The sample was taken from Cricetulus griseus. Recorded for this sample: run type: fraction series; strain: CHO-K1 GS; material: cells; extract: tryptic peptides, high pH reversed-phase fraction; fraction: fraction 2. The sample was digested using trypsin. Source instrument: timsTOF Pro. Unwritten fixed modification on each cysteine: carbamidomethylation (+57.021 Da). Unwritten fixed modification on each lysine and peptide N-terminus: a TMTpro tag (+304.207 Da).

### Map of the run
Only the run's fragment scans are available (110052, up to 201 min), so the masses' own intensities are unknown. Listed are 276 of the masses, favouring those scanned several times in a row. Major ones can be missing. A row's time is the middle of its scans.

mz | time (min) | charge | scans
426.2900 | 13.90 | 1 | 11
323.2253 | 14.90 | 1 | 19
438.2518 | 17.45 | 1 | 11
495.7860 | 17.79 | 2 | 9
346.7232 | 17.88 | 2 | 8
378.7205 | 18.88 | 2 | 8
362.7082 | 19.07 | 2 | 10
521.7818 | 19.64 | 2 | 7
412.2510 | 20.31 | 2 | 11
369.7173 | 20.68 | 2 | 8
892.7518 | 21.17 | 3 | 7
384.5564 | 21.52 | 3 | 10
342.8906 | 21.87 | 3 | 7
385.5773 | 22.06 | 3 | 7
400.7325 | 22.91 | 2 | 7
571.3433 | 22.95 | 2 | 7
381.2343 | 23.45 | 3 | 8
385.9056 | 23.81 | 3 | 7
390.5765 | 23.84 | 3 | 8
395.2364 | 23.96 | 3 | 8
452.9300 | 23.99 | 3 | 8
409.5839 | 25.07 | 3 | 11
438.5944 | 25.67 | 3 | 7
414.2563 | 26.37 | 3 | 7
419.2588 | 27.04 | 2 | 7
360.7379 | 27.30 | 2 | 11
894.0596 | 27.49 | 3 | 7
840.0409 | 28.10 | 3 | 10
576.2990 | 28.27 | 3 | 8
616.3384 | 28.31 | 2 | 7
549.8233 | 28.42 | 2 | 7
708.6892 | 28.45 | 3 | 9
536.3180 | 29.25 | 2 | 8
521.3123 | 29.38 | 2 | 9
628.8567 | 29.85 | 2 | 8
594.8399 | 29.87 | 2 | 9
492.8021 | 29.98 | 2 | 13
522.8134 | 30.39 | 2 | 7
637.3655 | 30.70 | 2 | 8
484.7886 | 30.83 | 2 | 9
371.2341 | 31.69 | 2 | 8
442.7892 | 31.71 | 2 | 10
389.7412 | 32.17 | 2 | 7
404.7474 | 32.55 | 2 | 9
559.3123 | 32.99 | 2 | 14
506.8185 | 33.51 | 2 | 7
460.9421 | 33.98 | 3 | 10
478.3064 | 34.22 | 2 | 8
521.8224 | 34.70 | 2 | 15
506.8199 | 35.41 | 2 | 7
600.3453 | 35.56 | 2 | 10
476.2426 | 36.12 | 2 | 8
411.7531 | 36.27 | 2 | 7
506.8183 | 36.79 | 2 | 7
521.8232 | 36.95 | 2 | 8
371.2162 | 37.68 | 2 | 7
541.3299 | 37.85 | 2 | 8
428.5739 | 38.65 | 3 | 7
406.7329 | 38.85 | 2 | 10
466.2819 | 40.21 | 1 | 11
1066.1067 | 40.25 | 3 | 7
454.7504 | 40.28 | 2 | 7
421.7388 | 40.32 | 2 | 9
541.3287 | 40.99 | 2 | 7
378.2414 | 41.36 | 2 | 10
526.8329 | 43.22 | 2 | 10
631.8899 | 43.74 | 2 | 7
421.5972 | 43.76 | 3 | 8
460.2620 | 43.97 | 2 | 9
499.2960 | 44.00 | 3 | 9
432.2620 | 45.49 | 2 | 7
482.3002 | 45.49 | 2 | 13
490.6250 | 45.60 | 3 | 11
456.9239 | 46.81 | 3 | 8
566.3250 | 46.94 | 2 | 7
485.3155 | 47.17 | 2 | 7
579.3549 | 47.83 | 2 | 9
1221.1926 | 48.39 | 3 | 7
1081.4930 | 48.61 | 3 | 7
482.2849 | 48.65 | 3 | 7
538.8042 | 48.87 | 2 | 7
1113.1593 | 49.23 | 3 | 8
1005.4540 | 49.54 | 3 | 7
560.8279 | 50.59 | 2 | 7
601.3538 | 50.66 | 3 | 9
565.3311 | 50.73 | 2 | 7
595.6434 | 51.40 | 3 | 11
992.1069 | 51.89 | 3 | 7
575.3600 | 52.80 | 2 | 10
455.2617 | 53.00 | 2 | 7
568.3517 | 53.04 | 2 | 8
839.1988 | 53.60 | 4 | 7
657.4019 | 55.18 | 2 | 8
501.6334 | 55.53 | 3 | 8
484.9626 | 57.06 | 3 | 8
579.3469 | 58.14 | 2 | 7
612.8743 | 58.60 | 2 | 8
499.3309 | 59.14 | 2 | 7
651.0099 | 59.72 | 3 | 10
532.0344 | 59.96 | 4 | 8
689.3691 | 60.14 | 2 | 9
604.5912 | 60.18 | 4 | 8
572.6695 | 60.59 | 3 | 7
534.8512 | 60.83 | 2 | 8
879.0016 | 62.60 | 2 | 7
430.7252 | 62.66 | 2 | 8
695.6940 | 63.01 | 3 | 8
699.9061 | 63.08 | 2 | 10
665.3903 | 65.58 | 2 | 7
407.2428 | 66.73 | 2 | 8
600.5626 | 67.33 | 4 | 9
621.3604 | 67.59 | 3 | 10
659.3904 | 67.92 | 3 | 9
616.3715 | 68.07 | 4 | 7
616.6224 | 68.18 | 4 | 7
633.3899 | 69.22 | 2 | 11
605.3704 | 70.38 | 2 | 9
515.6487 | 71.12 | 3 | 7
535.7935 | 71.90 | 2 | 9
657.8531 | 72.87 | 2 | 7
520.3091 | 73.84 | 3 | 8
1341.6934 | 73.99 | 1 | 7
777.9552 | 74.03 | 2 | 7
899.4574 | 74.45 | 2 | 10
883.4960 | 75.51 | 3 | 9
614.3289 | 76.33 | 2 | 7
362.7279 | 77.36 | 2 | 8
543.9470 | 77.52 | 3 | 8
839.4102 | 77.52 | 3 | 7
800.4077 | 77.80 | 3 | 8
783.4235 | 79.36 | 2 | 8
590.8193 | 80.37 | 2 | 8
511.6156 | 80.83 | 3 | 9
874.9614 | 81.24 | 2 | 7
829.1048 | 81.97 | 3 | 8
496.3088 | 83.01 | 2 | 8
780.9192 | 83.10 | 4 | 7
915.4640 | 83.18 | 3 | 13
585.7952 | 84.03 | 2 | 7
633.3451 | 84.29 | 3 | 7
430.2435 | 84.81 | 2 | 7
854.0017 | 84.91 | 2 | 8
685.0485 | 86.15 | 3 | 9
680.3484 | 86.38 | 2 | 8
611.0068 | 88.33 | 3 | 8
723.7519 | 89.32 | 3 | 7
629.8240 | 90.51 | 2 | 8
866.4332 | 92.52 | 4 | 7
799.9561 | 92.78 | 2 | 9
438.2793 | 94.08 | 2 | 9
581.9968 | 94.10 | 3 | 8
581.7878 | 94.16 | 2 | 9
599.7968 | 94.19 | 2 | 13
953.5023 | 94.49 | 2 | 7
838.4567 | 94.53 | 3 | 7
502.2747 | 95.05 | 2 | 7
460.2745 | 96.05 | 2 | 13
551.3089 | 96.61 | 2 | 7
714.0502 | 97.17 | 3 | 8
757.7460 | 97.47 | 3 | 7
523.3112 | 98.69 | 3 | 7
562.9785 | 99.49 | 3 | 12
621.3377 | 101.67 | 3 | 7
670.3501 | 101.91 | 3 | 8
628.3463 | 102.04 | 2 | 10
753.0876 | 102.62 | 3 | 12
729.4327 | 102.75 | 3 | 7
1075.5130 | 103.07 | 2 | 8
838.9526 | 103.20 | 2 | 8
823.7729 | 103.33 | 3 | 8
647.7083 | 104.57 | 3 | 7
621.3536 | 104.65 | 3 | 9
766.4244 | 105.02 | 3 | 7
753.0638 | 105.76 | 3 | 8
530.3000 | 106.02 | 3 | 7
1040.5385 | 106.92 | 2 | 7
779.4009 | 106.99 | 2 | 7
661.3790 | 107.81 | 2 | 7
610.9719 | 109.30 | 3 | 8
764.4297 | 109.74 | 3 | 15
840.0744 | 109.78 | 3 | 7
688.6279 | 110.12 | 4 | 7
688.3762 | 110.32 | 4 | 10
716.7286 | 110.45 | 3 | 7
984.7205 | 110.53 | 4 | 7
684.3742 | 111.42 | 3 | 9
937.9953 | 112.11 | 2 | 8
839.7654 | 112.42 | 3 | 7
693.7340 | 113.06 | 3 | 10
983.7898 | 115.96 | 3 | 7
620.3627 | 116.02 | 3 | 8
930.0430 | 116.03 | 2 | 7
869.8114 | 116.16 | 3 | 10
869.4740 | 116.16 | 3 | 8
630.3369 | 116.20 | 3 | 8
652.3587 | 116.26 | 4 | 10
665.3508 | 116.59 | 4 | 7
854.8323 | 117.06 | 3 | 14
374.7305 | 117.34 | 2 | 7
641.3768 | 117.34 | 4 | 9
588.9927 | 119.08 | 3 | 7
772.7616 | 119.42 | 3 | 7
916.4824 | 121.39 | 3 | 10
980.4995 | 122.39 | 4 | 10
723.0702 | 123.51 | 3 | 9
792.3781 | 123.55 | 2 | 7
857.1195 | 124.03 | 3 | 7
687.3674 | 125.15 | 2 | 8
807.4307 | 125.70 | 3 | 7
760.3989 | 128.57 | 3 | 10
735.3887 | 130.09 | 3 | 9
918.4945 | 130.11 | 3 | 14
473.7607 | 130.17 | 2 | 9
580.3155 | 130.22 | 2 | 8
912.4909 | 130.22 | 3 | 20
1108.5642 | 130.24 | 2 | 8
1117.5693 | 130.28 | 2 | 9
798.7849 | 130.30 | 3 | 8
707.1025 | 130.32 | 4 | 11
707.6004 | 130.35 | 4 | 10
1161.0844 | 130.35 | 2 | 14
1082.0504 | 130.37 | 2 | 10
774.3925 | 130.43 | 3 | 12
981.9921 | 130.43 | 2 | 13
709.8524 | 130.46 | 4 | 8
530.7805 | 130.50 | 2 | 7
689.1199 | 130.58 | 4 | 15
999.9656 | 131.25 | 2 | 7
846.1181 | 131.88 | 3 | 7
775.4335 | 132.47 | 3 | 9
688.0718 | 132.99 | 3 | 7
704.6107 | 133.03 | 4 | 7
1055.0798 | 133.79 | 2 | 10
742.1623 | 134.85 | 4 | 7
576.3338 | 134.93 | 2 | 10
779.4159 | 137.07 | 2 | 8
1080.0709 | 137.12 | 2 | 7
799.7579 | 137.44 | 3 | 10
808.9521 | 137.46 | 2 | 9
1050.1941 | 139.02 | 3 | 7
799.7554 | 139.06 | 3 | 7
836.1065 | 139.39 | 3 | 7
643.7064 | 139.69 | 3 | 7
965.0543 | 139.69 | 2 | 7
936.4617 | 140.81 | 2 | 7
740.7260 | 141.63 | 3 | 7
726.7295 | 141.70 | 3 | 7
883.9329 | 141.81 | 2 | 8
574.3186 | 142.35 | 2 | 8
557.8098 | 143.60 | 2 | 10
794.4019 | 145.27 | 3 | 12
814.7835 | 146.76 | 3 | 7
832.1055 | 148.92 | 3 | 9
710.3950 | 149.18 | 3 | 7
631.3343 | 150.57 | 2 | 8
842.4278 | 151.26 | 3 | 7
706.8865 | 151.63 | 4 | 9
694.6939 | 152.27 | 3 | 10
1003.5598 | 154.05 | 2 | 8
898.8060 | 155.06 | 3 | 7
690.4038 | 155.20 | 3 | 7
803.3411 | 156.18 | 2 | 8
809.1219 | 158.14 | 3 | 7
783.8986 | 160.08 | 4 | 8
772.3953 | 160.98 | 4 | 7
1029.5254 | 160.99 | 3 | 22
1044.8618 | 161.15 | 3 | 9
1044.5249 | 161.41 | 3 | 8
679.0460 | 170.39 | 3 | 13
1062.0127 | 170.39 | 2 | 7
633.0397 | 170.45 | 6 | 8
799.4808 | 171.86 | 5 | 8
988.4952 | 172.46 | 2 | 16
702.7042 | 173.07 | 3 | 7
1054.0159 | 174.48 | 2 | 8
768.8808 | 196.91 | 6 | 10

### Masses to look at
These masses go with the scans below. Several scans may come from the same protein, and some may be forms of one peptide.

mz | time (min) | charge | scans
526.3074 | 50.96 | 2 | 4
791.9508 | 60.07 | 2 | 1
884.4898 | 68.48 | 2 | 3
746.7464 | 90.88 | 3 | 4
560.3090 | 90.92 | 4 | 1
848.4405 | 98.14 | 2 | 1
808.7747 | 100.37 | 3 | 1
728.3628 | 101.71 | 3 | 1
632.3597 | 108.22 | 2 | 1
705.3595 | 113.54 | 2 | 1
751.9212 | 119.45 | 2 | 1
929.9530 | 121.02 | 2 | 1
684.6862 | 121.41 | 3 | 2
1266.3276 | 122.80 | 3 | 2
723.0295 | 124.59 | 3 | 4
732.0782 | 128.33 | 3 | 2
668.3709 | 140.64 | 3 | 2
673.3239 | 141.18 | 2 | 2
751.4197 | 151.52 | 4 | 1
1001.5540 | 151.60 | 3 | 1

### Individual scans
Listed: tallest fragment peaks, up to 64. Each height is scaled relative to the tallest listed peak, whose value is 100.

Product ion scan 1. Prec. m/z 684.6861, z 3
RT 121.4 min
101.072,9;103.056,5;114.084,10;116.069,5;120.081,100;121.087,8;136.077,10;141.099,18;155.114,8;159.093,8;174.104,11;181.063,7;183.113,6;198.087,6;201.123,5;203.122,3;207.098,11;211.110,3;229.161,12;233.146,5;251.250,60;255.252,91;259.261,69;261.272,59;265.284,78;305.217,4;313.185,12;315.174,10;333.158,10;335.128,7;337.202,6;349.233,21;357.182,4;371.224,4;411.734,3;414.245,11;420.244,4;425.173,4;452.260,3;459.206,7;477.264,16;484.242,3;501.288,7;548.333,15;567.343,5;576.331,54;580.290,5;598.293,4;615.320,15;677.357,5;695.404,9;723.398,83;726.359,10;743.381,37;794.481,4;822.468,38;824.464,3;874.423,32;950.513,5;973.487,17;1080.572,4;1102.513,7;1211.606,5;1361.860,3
Fragment ions: y4+ at 414.245, y6+ +NS at 615.320, y7+ +Q at 743.381, y8+ +M at 874.423, y9+ +V at 973.487, y10+ +E at 1102.513, b1+ +D at 420.244, b2+ +G at 477.264, b3+ +V at 576.331, b4+ +F at 723.398, b5+ +V at 822.468, b6+ +Q at 950.513, y6-NH3+ at 598.293, y7-NH3+ at 726.359, a3+ at 548.333, a4+ at 695.404, immonium Q at 101.072, immonium F at 120.081, intact tag at 305.217
ID: DGVFVQEVMQNSPAAR
How sure: 0.99

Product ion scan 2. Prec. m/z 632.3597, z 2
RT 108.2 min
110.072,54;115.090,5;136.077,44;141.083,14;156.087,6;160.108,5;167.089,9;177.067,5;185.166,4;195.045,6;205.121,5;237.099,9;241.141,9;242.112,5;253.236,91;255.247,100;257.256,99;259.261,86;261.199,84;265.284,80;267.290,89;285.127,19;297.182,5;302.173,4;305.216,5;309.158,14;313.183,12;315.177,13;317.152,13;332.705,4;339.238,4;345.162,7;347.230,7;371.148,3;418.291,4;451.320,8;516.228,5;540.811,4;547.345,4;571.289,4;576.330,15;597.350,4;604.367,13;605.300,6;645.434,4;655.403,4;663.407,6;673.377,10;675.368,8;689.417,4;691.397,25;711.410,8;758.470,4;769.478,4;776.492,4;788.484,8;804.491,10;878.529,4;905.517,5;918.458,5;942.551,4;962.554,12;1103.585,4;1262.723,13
Fragment ions: y2+ +SV at 205.121, y3+ +P at 302.173, b2+ +IE at 547.345, b3+ +G at 604.367, b4+ +S at 691.397, b5+ +I at 804.491, b6+ +T at 905.517, b7+ +G at 962.554, b4-H2O+ at 673.377, a4+ at 663.407, a5+ at 776.492, intact tag at 305.216
ID: IEGSITGPSV
How sure: 0.90

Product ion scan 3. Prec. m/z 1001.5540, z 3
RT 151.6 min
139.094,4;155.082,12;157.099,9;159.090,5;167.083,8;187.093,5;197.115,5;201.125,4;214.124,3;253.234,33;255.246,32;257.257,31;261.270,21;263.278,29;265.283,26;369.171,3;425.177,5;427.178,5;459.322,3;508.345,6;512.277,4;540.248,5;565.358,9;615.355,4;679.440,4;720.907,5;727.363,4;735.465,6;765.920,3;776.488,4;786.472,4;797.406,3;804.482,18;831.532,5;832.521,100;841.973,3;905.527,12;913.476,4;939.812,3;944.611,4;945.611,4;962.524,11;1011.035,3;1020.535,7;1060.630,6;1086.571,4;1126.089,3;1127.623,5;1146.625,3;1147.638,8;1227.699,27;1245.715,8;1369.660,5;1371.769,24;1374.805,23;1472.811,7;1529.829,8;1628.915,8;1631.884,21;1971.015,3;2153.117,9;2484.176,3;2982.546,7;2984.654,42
Fragment ions: y2+ +GK at 508.345, y3+ +G at 565.358, y5+ +GL at 735.465, y6+ +P at 832.521, y7+ +I at 945.611, y8+ +D at 1060.630, y11+ +PDV at 1371.769, y12+ +T at 1472.811, y13+ +G at 1529.829, y14+ +V at 1628.915, b5+ at 804.482, b6+ +T at 905.527, b9+ +GPS at 1146.625, b10+ +V at 1245.715, b14+ at 1631.884, y21-H2O++ at 1147.638, b5-H2O+ at 786.472, b10-H2O+ at 1227.699, b19-H2O+ at 2153.117, a5+ at 776.488, GP internal at 155.082, SI internal at 201.125
ID: IEGSITGPSVEVGTPDVDIPGLGGK
How sure: 0.99

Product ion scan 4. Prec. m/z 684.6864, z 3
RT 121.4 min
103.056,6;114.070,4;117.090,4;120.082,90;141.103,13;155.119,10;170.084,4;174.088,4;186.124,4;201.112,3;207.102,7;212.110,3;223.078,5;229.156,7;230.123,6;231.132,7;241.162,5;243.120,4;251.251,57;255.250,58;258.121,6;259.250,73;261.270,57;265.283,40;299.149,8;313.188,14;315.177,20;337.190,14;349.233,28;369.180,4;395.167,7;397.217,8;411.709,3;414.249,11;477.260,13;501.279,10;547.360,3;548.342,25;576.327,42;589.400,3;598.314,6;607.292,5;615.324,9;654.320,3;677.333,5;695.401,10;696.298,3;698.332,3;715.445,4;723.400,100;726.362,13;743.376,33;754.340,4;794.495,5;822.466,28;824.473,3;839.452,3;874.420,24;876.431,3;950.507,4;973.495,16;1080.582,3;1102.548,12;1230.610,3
Same precursor as scan 1 and at about the same time. The peaks in common include scan 1's b3+, b4+, b5+, y4+, y6+, y7+, y8+ and y9+.
Fragment ions: y4+ at 414.249, y5+ +S at 501.279, y6+ +N at 615.324, y7+ +Q at 743.376, y8+ +M at 874.420, y9+ +V at 973.495, y10+ +E at 1102.548, y11+ +Q at 1230.610, b2+ +DG at 477.260, b3+ +V at 576.327, b4+ +F at 723.400, b5+ +V at 822.466, y4-NH3+ at 397.217, y7-NH3+ at 726.362, y11-NH3++ at 607.292, a3+ at 548.342, a4+ at 695.401, immonium F at 120.082
ID: DGVFVQEVMQNSPAAR
How sure: 0.99

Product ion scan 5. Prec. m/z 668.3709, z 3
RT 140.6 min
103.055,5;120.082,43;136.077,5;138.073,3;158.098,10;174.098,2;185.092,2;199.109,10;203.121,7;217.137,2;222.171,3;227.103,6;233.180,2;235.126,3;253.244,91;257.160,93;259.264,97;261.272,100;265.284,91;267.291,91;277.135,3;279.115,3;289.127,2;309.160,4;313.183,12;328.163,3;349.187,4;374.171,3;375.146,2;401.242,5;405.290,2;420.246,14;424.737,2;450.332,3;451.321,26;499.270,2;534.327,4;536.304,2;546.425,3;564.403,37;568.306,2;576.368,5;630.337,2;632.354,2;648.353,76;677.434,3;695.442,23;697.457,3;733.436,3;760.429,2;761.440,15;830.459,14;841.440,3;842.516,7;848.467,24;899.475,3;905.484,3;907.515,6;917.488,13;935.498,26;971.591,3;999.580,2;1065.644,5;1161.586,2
Fragment ions: y1+ +K at 451.321, y2+ +I at 564.403, y3+ +M at 695.442, y4+ +F at 842.516, b1+ +D at 420.246, b3+ +ID at 648.353, b4+ +I at 761.440, b5+ +S at 848.467, b6+ +S at 935.498, b8+ +PE at 1161.586, y3-H2O+ at 677.434, b3-H2O+ at 630.337, b5-H2O+ at 830.459, b6-H2O+ at 917.488, a4+ at 733.436, PEF internal at 374.171, immonium F at 120.082
ID: DIDISSPEFMIK
How sure: 0.99

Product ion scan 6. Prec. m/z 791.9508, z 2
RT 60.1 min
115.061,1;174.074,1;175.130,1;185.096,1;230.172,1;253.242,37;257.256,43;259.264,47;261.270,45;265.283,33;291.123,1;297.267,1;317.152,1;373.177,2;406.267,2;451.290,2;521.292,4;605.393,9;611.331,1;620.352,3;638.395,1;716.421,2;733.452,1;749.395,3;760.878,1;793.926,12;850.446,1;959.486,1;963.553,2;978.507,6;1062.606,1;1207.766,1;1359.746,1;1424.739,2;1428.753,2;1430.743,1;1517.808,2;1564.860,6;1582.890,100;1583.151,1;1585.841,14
Fragment ions: y3+ +PGK at 605.393, y4+ +Q at 733.452, y6+ +ET at 963.553, y7+ +V at 1062.606, b1+ +T at 406.267, b2+ +D at 521.292, b3+ +V at 620.352, b4+ +E at 749.395, b5+ +T at 850.446, b6+ +Q at 978.507, y4-NH3+ at 716.421, parent+ at 1582.890
ID: TDVETQPGK
How sure: 0.80

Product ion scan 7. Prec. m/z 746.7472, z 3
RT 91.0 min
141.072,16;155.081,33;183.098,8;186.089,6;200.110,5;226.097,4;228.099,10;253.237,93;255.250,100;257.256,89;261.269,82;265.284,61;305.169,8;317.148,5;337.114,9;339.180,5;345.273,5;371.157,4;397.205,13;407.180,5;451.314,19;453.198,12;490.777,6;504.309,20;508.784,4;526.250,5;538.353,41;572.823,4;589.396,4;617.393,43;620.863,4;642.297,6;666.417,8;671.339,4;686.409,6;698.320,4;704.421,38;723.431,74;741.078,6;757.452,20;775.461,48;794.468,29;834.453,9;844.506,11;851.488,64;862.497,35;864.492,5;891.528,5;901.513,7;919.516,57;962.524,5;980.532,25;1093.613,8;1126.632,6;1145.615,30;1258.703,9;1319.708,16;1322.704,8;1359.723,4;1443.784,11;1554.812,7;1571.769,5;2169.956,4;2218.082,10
Fragment ions: y1+ +K at 451.314, y2+ +S at 538.353, y3+ +Q at 666.417, y4+ +G at 723.431, y5+ +A at 794.468, y6+ +G at 851.488, y7+ +E at 980.532, y7++ at 490.777, y8+ +L at 1093.613, y10+ +PE at 1319.708, b3+ +AGA at 504.309, b4+ +I at 617.393, b5+ +S at 704.421, b6+ +A at 775.461, b7+ +S at 862.497, b8+ +G at 919.516, b10+ +PE at 1145.615, b11+ +L at 1258.703, y6-NH3+ at 834.453, y7-H2O+ at 962.524, y11-NH3+ at 1359.723, b5-H2O+ at 686.409, b6-H2O+ at 757.452, b8-H2O+ at 901.513, b15-H2O+ at 1554.812, a4+ at 589.396, parent-NH3+++ at 741.078, GP internal at 155.081, GQ internal at 186.089, SGPE internal at 371.157, GPEL internal at 397.205, PELEG internal at 526.250
ID: AGAISASGPELEGAGQSK
How sure: 0.99

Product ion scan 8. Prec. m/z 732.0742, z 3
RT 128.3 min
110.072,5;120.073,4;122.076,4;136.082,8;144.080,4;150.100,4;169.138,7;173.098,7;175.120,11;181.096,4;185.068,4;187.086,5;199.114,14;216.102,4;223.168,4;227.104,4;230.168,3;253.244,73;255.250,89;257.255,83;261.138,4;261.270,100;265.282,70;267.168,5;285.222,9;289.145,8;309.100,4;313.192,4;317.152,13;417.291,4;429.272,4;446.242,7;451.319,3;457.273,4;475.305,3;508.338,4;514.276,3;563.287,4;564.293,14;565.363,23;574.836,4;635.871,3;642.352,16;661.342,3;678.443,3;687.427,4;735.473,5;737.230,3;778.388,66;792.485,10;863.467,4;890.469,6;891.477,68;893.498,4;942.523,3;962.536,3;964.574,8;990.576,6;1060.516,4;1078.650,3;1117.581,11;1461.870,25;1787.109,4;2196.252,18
Fragment ions: y1+ +K at 451.319, y2+ +G at 508.338, y3+ +G at 565.363, y4+ +L at 678.443, y5+ +G at 735.473, y6+ +G at 792.485, y8+ +AT at 964.574, b3+ +SGD at 564.293, b5+ +VD at 778.388, b6+ +L at 891.477, b8+ +PE at 1117.581, y16-NH3++ at 893.498
ID: SGDVDLPEIATGGLGGK
How sure: 0.99

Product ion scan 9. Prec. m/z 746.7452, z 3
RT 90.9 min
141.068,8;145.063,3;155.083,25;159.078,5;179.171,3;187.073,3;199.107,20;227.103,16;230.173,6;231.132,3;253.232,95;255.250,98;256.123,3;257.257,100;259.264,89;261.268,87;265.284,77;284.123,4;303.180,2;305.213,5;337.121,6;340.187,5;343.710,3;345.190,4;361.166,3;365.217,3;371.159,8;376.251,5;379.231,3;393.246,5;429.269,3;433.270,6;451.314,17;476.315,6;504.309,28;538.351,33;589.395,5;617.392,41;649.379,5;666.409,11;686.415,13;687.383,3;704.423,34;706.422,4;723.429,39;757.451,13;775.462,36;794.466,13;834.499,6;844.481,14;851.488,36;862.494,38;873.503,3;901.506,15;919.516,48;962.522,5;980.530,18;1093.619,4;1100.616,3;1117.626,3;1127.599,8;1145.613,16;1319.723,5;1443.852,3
Same precursor as scan 7 and at about the same time. The peaks in common include that scan's y1+, y2+, y3+, y4+, y5+, y6+, y7+ and y8+.
Fragment ions: y1+ +K at 451.314, y2+ +S at 538.351, y3+ +Q at 666.409, y4+ +G at 723.429, y5+ +A at 794.466, y6+ +G at 851.488, y7+ +E at 980.530, y8+ +L at 1093.619, b1+ +A at 376.251, b2+ +G at 433.270, b3+ +A at 504.309, b4+ +I at 617.392, b5+ +S at 704.423, b6+ +A at 775.462, b7+ +S at 862.494, b8+ +G at 919.516, b10+ +PE at 1145.613, y3-NH3+ at 649.379, y7-H2O+ at 962.522, b5-H2O+ at 686.415, b6-H2O+ at 757.451, b7-H2O+ at 844.481, b8-H2O+ at 901.506, b10-H2O+ at 1127.599, a3+ at 476.315, a4+ at 589.395, a7+ at 834.499, GP internal at 155.083, SA internal at 159.078, EG internal at 187.073, PE-CO internal at 199.107, PE internal at 227.103, GPE internal at 284.123, PEL internal at 340.187, intact tag at 305.213
ID: AGAISASGPELEGAGQSK
How sure: 0.99

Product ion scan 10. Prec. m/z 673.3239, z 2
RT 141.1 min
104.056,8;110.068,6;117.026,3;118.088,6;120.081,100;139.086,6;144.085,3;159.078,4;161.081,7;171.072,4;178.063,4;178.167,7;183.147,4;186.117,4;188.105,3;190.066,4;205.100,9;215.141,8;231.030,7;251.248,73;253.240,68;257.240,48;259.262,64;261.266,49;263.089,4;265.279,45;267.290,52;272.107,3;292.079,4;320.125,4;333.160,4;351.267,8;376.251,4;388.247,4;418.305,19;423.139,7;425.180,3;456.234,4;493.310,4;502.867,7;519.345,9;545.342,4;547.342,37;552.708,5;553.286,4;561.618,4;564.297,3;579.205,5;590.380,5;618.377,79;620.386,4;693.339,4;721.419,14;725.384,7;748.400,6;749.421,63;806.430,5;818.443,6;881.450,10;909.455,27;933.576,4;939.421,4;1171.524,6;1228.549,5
Fragment ions: y1+ +V at 118.088, b1+ +L at 418.305, b2+ +E at 547.342, b3+ +A at 618.377, b4+ +M at 749.421, b5+ +C at 909.455, b7+ +FD at 1171.524, b8+ +G at 1228.549, a2+ at 519.345, a3+ at 590.380, FDG internal at 320.125, immonium F at 120.081
ID: LEAMCFDGV
How sure: 0.98

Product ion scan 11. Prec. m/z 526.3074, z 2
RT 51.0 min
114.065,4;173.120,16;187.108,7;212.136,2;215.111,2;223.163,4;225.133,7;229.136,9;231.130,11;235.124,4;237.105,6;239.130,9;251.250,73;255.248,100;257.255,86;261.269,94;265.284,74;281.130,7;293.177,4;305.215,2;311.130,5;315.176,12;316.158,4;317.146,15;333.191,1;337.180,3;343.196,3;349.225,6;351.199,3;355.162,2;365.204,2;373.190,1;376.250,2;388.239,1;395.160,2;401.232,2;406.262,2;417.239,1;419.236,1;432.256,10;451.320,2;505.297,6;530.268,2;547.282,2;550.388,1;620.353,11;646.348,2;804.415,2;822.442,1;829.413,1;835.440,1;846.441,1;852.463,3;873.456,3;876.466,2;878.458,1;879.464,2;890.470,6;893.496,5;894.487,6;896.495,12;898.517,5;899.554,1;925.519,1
Fragment ions: y3+ +TGR at 333.191, y4+ +V at 432.256, y5+ +D at 547.282, y6+ +V at 646.348, b1+ +T at 406.262, b3+ +VD at 620.353, y2-NH3+ at 215.111, y3-H2O+ at 315.176, y3-NH3+ at 316.158, intact tag at 305.215
ID: TVDVTGR
How sure: 0.55

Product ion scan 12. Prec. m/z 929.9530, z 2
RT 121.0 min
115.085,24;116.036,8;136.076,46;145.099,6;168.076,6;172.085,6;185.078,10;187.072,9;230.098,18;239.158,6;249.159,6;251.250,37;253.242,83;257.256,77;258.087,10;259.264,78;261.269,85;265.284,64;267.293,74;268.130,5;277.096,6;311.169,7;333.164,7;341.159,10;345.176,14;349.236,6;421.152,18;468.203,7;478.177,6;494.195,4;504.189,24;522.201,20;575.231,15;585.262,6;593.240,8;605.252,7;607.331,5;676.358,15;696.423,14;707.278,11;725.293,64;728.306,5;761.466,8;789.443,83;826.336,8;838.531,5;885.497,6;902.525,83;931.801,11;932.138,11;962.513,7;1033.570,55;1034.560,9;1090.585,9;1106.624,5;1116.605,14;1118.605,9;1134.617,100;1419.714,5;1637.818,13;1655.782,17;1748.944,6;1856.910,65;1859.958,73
Fragment ions: y4+ at 468.203, y6+ +PC at 725.293, y7+ +T at 826.336, b4+ at 676.358, b5+ +L at 789.443, b6+ +L at 902.525, b7+ +M at 1033.570, b8+ +T at 1134.617, b12+ at 1655.782, y1-NH3+ at 116.036, y2-NH3+ at 187.072, y6-H2O+ at 707.278, b6-NH3+ at 885.497, b8-H2O+ at 1116.605, b12-H2O+ at 1637.818, a8+ at 1106.624, PCY internal at 421.152, TPCY internal at 522.201, PCYTA internal at 593.240, immonium Y at 136.076
ID: AENGLLMTPCYTAN
How sure: 0.99

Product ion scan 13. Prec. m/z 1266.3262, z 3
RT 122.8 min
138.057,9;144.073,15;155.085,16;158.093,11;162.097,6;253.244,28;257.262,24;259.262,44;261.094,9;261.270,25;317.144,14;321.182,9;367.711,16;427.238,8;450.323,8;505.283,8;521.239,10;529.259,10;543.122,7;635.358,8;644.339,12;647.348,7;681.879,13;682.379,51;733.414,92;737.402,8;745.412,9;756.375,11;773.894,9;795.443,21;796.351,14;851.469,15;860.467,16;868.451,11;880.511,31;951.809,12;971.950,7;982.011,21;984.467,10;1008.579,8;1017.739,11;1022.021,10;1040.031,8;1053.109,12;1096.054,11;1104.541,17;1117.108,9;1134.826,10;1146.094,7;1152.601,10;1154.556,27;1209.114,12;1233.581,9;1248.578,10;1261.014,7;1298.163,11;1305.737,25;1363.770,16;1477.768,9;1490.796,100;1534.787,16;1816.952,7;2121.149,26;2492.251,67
Fragment ions: y6+ at 880.511, y7+ +Q at 1008.579, y10+ +PSL at 1305.737, y11++ +G at 681.879, y12+ +Q at 1490.796, y13++ +V at 795.443, y20++ at 1117.108, y24++ at 1298.163, b5+ at 733.414, b13+ at 1477.768, b24+ at 2492.251, y12-NH3++ at 737.402, y14-NH3++ at 851.469
ID: GGSQVPGVDTSSTSLGTGSVEVQGPSLQSGDIGK
How sure: 0.90

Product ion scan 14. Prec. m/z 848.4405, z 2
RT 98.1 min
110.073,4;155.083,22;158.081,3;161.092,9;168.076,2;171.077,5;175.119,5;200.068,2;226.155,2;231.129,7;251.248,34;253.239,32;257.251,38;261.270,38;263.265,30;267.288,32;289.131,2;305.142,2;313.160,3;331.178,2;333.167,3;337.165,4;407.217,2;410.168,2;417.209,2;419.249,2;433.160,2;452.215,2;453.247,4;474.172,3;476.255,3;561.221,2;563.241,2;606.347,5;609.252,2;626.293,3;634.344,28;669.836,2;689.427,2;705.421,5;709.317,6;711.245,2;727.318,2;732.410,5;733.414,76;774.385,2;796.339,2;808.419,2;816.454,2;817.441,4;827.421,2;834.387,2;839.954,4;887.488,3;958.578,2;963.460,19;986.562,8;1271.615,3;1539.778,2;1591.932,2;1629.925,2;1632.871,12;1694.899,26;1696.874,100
Fragment ions: y4+ at 407.217, y10+ at 963.460, b2+ +GG at 419.249, b4+ +SQ at 634.344, b5+ +V at 733.414, b7+ +PG at 887.488, b8+ +V at 986.562, a4+ at 606.347, a5+ at 705.421
ID: GGSQVPGVDTSSTSL
How sure: 0.60

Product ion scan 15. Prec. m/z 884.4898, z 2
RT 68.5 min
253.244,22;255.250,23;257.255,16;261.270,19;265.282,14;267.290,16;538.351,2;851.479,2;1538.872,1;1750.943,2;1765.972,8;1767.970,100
Fragment ions: y2+ +SK at 538.351, y6+ at 851.479, parent+ at 1767.970
ID: SGPELEGAGQSK
How sure: 0.60

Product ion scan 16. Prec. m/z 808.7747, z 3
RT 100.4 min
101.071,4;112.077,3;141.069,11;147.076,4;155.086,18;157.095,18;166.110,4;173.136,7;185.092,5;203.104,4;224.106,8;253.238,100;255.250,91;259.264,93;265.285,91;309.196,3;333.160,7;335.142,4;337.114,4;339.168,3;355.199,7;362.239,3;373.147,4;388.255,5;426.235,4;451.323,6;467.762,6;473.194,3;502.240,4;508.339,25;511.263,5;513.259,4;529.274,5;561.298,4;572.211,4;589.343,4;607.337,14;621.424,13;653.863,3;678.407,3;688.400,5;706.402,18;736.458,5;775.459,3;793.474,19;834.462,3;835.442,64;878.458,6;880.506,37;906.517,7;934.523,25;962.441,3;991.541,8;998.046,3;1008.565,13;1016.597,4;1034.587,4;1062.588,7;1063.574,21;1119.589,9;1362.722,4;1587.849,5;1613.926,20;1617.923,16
Against scan 13, this peptide measures about 1372.65 Da lighter. The peaks in common include that scan's y6+ and y7+. Moved by the same mass: that scan's b24+ to 1119.589 (b9+ here).
Fragment ions: y1+ +K at 451.323, y2+ +G at 508.339, y3+ +I at 621.424, y4+ +D at 736.458, y5+ +G at 793.474, y6+ +S at 880.506, y7+ +Q at 1008.565, b1+ +G at 362.239, b4+ +TGS at 607.337, b5+ +V at 706.402, b6+ +E at 835.442, b7+ +V at 934.523, b8+ +Q at 1062.588, b9+ +G at 1119.589, y5-H2O+ at 775.459, y7-NH3+ at 991.541, b5-H2O+ at 688.400, a5+ at 678.407, a7+ at 906.517, a8+ at 1034.587, GPSL internal at 355.199, PSLQ internal at 426.235, immonium Q at 101.071
ID: GTGSVEVQGPSLQSGDIGK
How sure: 0.99

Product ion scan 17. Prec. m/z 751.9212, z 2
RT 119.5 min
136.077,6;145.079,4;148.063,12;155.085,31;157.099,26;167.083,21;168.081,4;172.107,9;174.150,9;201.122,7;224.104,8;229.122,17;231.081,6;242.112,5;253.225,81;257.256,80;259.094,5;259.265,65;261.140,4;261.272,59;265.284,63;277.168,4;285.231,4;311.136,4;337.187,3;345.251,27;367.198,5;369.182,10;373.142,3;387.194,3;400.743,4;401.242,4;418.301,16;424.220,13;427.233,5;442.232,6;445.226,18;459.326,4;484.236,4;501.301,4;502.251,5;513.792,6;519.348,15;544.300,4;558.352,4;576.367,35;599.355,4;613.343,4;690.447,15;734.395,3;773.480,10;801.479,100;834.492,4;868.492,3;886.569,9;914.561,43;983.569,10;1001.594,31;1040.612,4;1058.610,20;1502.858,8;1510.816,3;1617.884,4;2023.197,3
Fragment ions: y1+ +E at 148.063, y2+ +L at 261.140, y4+ +PS at 445.226, y5+ +G at 502.251, b1+ +L at 418.301, b2+ +T at 519.348, b3+ +G at 576.367, b5+ +PQ at 801.479, b6+ +I at 914.561, b7+ +S at 1001.594, b8+ +G at 1058.610, y5-H2O+ at 484.236, b3-H2O+ at 558.352, b7-H2O+ at 983.569, b8-H2O+ at 1040.612, a5+ at 773.480, a6+ at 886.569, SGP-H2O internal at 224.104, SGP internal at 242.112
ID: LTGPQISGPSLE
How sure: 0.99

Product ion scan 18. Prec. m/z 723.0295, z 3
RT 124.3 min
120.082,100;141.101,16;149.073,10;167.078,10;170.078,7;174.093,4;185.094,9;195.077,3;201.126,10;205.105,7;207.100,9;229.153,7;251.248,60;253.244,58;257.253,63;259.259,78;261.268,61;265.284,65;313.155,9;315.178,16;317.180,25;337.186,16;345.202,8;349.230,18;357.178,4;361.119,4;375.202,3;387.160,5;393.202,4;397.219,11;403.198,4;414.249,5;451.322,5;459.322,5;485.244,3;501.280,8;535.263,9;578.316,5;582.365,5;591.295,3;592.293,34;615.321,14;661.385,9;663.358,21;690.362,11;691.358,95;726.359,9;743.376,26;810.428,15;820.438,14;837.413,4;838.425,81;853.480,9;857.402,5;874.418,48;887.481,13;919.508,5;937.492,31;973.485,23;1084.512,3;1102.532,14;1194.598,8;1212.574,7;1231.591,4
Compared with scan 4, this peptide measures about 115.03 Da heavier. Recurring here: scan 4's y4+, y5+, y6+, y7+, y8+, y9+ and y10+. Moved by the same mass: that scan's b2+ to 592.293 (b3+ here), b3+ to 691.358 (b4+ here), b4+ to 838.425 (b5+ here), b5+ to 937.492 (b6+ here).
Fragment ions: y4+ at 414.249, y5+ +S at 501.280, y6+ +N at 615.321, y7+ +Q at 743.376, y8+ +M at 874.418, y9+ +V at 973.485, y10+ +E at 1102.532, b2+ +DD at 535.263, b3+ +G at 592.293, b4+ +V at 691.358, b5+ +F at 838.425, b6+ +V at 937.492, b8+ +QE at 1194.598, y4-NH3+ at 397.219, y7-NH3+ at 726.359, y8-NH3+ at 857.402, y10-H2O+ at 1084.512, y11-H2O+ at 1212.574, a5+ at 810.428, SP internal at 185.094, VQE internal at 357.178, FVQ internal at 375.202, immonium F at 120.082
ID: DDGVFVQEVMQNSPAAR
How sure: 0.99

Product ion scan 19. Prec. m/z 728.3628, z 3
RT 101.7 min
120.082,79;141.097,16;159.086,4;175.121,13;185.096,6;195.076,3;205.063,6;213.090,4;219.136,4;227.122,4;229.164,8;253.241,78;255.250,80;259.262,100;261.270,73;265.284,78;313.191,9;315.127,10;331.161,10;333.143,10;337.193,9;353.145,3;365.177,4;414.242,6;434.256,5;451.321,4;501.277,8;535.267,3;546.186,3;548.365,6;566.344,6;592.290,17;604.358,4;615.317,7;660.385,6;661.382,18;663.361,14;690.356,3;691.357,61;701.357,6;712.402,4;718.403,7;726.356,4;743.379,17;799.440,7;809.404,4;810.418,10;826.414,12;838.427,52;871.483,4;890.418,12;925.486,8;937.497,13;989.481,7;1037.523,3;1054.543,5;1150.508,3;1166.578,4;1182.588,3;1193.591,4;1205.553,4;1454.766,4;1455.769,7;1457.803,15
Relative to scan 18, this peptide measures about 16.00 Da heavier. Shared peaks include scan 18's b3+, b4+, b5+, b6+, y4+, y5+, y6+ and y7+. Shifted by that mass: that scan's y8+ to 890.418, y9+ to 989.481.
Fragment ions: y1+ +R at 175.121, y4+ +PAA at 414.242, y5+ +S at 501.277, y6+ +N at 615.317, y7+ +Q at 743.379, y8+ +M(ox) at 890.418, y9+ +V at 989.481, b2+ +DD at 535.267, b3+ +G at 592.290, b4+ +V at 691.357, b5+ +F at 838.427, b6+ +V at 937.497, y7-NH3+ at 726.356, y8-CH4SO+ at 826.414, y9-CH4SO+ at 925.486, y11-CH4SO+ at 1182.588, a4+ at 663.361, immonium F at 120.082
ID: DDGVFVQEVM(ox)QNSPAAR
How sure: 0.99

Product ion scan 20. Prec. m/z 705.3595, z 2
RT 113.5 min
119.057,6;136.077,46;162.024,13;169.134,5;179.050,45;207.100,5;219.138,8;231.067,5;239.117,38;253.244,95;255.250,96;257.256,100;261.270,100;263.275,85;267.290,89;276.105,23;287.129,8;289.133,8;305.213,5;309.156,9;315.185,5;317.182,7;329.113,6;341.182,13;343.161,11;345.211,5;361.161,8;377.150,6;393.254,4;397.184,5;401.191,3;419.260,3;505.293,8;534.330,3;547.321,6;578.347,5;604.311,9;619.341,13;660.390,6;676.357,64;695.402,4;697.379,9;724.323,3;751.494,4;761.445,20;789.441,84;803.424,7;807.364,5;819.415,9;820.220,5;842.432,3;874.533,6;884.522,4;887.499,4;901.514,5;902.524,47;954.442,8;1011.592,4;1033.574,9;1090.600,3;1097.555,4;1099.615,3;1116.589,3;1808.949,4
Compared with scan 12, the neutral mass is about 449.19 Da lighter. Shared peaks include scan 12's b4+, b5+, b6+ and b7+. Shifted by that mass: scan 12's y6+ to 276.105 (y2+ here), y7+ to 377.150 (y3+ here).
Fragment ions: y1+ +C at 179.050, y2+ +P at 276.105, y3+ +T at 377.150, b2+ +AE at 505.293, b3+ +N at 619.341, b4+ +G at 676.357, b5+ +L at 789.441, b6+ +L at 902.524, b7+ +M at 1033.574, b6-H2O+ at 884.522, b8-H2O+ at 1116.589, a5+ at 761.445, a6+ at 874.533, intact tag at 305.213
ID: AENGLLMTPC
How sure: 0.99

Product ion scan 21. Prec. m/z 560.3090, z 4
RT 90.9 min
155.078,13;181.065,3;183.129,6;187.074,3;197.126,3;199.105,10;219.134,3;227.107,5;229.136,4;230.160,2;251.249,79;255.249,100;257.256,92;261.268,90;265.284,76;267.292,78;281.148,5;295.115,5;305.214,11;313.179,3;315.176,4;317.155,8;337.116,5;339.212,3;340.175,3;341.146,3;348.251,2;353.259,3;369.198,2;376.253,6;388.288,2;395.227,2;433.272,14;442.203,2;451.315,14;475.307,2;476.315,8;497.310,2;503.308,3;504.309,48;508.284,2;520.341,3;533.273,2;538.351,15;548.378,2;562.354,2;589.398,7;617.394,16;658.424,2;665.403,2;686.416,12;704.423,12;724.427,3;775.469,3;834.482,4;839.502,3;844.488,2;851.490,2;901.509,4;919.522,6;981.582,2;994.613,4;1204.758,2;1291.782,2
Same neutral mass as scan 9, at another charge and at about the same time. The peaks in common include that scan's b3+, b4+, b5+, b6+, b8+, y1+, y2+ and y6+.
Fragment ions: y1+ +K at 451.315, y2+ +S at 538.351, y6+ at 851.490, b1+ +A at 376.253, b2+ +G at 433.272, b3+ +A at 504.309, b4+ +I at 617.394, b5+ +S at 704.423, b6+ +A at 775.469, b8+ +SG at 919.522, y2-H2O+ at 520.341, b5-H2O+ at 686.416, b7-H2O+ at 844.488, b8-H2O+ at 901.509, a1+ at 348.251, a3+ at 476.315, a4+ at 589.398, intact tag at 305.214
ID: AGAISASGPELEGAGQSK
How sure: 0.99

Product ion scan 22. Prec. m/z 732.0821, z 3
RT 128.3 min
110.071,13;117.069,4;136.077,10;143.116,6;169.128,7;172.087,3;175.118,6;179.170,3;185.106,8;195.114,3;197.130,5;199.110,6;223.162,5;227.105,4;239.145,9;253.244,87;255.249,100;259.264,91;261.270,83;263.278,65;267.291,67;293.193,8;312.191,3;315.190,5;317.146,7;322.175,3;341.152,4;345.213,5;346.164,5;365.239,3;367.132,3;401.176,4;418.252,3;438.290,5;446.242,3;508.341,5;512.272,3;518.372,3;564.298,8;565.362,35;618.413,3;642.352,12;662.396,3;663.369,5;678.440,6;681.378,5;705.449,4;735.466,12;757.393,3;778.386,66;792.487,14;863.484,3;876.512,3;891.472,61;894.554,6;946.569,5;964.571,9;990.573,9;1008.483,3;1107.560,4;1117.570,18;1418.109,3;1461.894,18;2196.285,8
The same precursor as scan 8 and at about the same time. The peaks in common include scan 8's b6+, b8+, y2+, y3+, y4+, y5+, y6+ and y8+.
Fragment ions: y2+ +GK at 508.341, y3+ +G at 565.362, y4+ +L at 678.440, y5+ +G at 735.466, y6+ +G at 792.487, y8+ +AT at 964.571, b3+ +SGD at 564.298, b4+ +V at 663.369, b5+ +D at 778.386, b6+ +L at 891.472, b8+ +PE at 1117.570, y7-NH3+ at 876.512, y8-H2O+ at 946.569, PEIAT internal at 512.272
ID: SGDVDLPEIATGGLGGK
How sure: 0.99

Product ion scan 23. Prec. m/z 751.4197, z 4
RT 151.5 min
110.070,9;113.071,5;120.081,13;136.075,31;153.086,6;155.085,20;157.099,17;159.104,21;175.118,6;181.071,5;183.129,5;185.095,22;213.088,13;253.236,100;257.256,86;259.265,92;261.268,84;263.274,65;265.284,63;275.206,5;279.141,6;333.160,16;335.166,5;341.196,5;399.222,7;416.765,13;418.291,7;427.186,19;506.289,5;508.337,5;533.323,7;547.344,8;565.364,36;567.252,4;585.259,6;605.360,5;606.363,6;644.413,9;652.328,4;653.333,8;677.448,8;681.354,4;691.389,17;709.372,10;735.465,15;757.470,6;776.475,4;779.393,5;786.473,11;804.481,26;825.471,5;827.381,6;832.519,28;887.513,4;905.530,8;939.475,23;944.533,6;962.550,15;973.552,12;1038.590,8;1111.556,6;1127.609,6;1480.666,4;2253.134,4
The same neutral mass as scan 3, in a different charge state and at about the same time. The peaks in common include scan 3's b5+, b6+, y2+, y3+, y5+ and y6+.
Fragment ions: y2+ +GK at 508.337, y3+ +G at 565.364, y5+ +GL at 735.465, y6+ +P at 832.519, y6++ at 416.765, b1+ +I at 418.291, b2+ +E at 547.344, b4+ +GS at 691.389, b5+ +I at 804.481, b6+ +T at 905.530, b7+ +G at 962.550, b5-H2O+ at 786.473, b6-H2O+ at 887.513, b7-H2O+ at 944.533
ID: IEGSITGPSVEVGTPDVDIPGLGGK
How sure: 0.90

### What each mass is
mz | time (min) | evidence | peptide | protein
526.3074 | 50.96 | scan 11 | TVDVTGR (uncertain) | Ahnak, if the peptide is right
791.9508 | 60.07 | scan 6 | TDVETQPGK (uncertain) | Ahnak, if the peptide is right
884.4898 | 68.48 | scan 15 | SGPELEGAGQSK (uncertain) | Ahnak, if the peptide is right
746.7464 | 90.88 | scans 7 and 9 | AGAISASGPELEGAGQSK | Ahnak
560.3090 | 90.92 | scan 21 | AGAISASGPELEGAGQSK | Ahnak
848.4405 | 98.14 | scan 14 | GGSQVPGVDTSSTSL (uncertain) | Ahnak, if the peptide is right
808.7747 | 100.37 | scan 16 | GTGSVEVQGPSLQSGDIGK | Ahnak
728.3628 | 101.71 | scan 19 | DDGVFVQEVM(ox)QNSPAAR | Ahnak
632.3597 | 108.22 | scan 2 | IEGSITGPSV | Ahnak
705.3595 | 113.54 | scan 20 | AENGLLMTPC | non-specific serine/threonine protein kinase (A0A061I1H8)
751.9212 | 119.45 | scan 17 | LTGPQISGPSLE | Ahnak
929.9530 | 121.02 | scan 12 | AENGLLMTPCYTAN | non-specific serine/threonine protein kinase (A0A061I1H8)
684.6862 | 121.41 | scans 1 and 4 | DGVFVQEVMQNSPAAR | Ahnak
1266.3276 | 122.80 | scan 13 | GGSQVPGVDTSSTSLGTGSVEVQGPSLQSGDIGK | Ahnak
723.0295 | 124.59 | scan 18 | DDGVFVQEVMQNSPAAR | Ahnak
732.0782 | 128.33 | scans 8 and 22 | SGDVDLPEIATGGLGGK | Ahnak
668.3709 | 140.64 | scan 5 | DIDISSPEFMIK | Ahnak
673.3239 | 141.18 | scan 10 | LEAMCFDGV | non-specific serine/threonine protein kinase (A0A061I1H8)
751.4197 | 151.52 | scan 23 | IEGSITGPSVEVGTPDVDIPGLGGK | Ahnak
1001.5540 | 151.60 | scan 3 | IEGSITGPSVEVGTPDVDIPGLGGK | Ahnak

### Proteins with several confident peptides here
- Scans 1, 2, 3, 4, 5, 7, 8, 9, 13, 16, 17, 18, 19, 21, 22 and 23: 10 peptides of Neuroblast differentiation-associated protein AHNAK isoform X20 (Ahnak, A0A9J7GVT0). These scans cover residues 30-46, 173-184, 228-245, 273-306, 372-383, 406-430 and 468-484 of its 5551 residues. Scans 6, 11, 14 and 15 may belong here too.
- Scans 10, 12 and 20: 3 peptides of non-specific serine/threonine protein kinase (H671_xg19889, A0A061I1H8). These scans cover residues 566-579 and 807-815 of its 904 residues.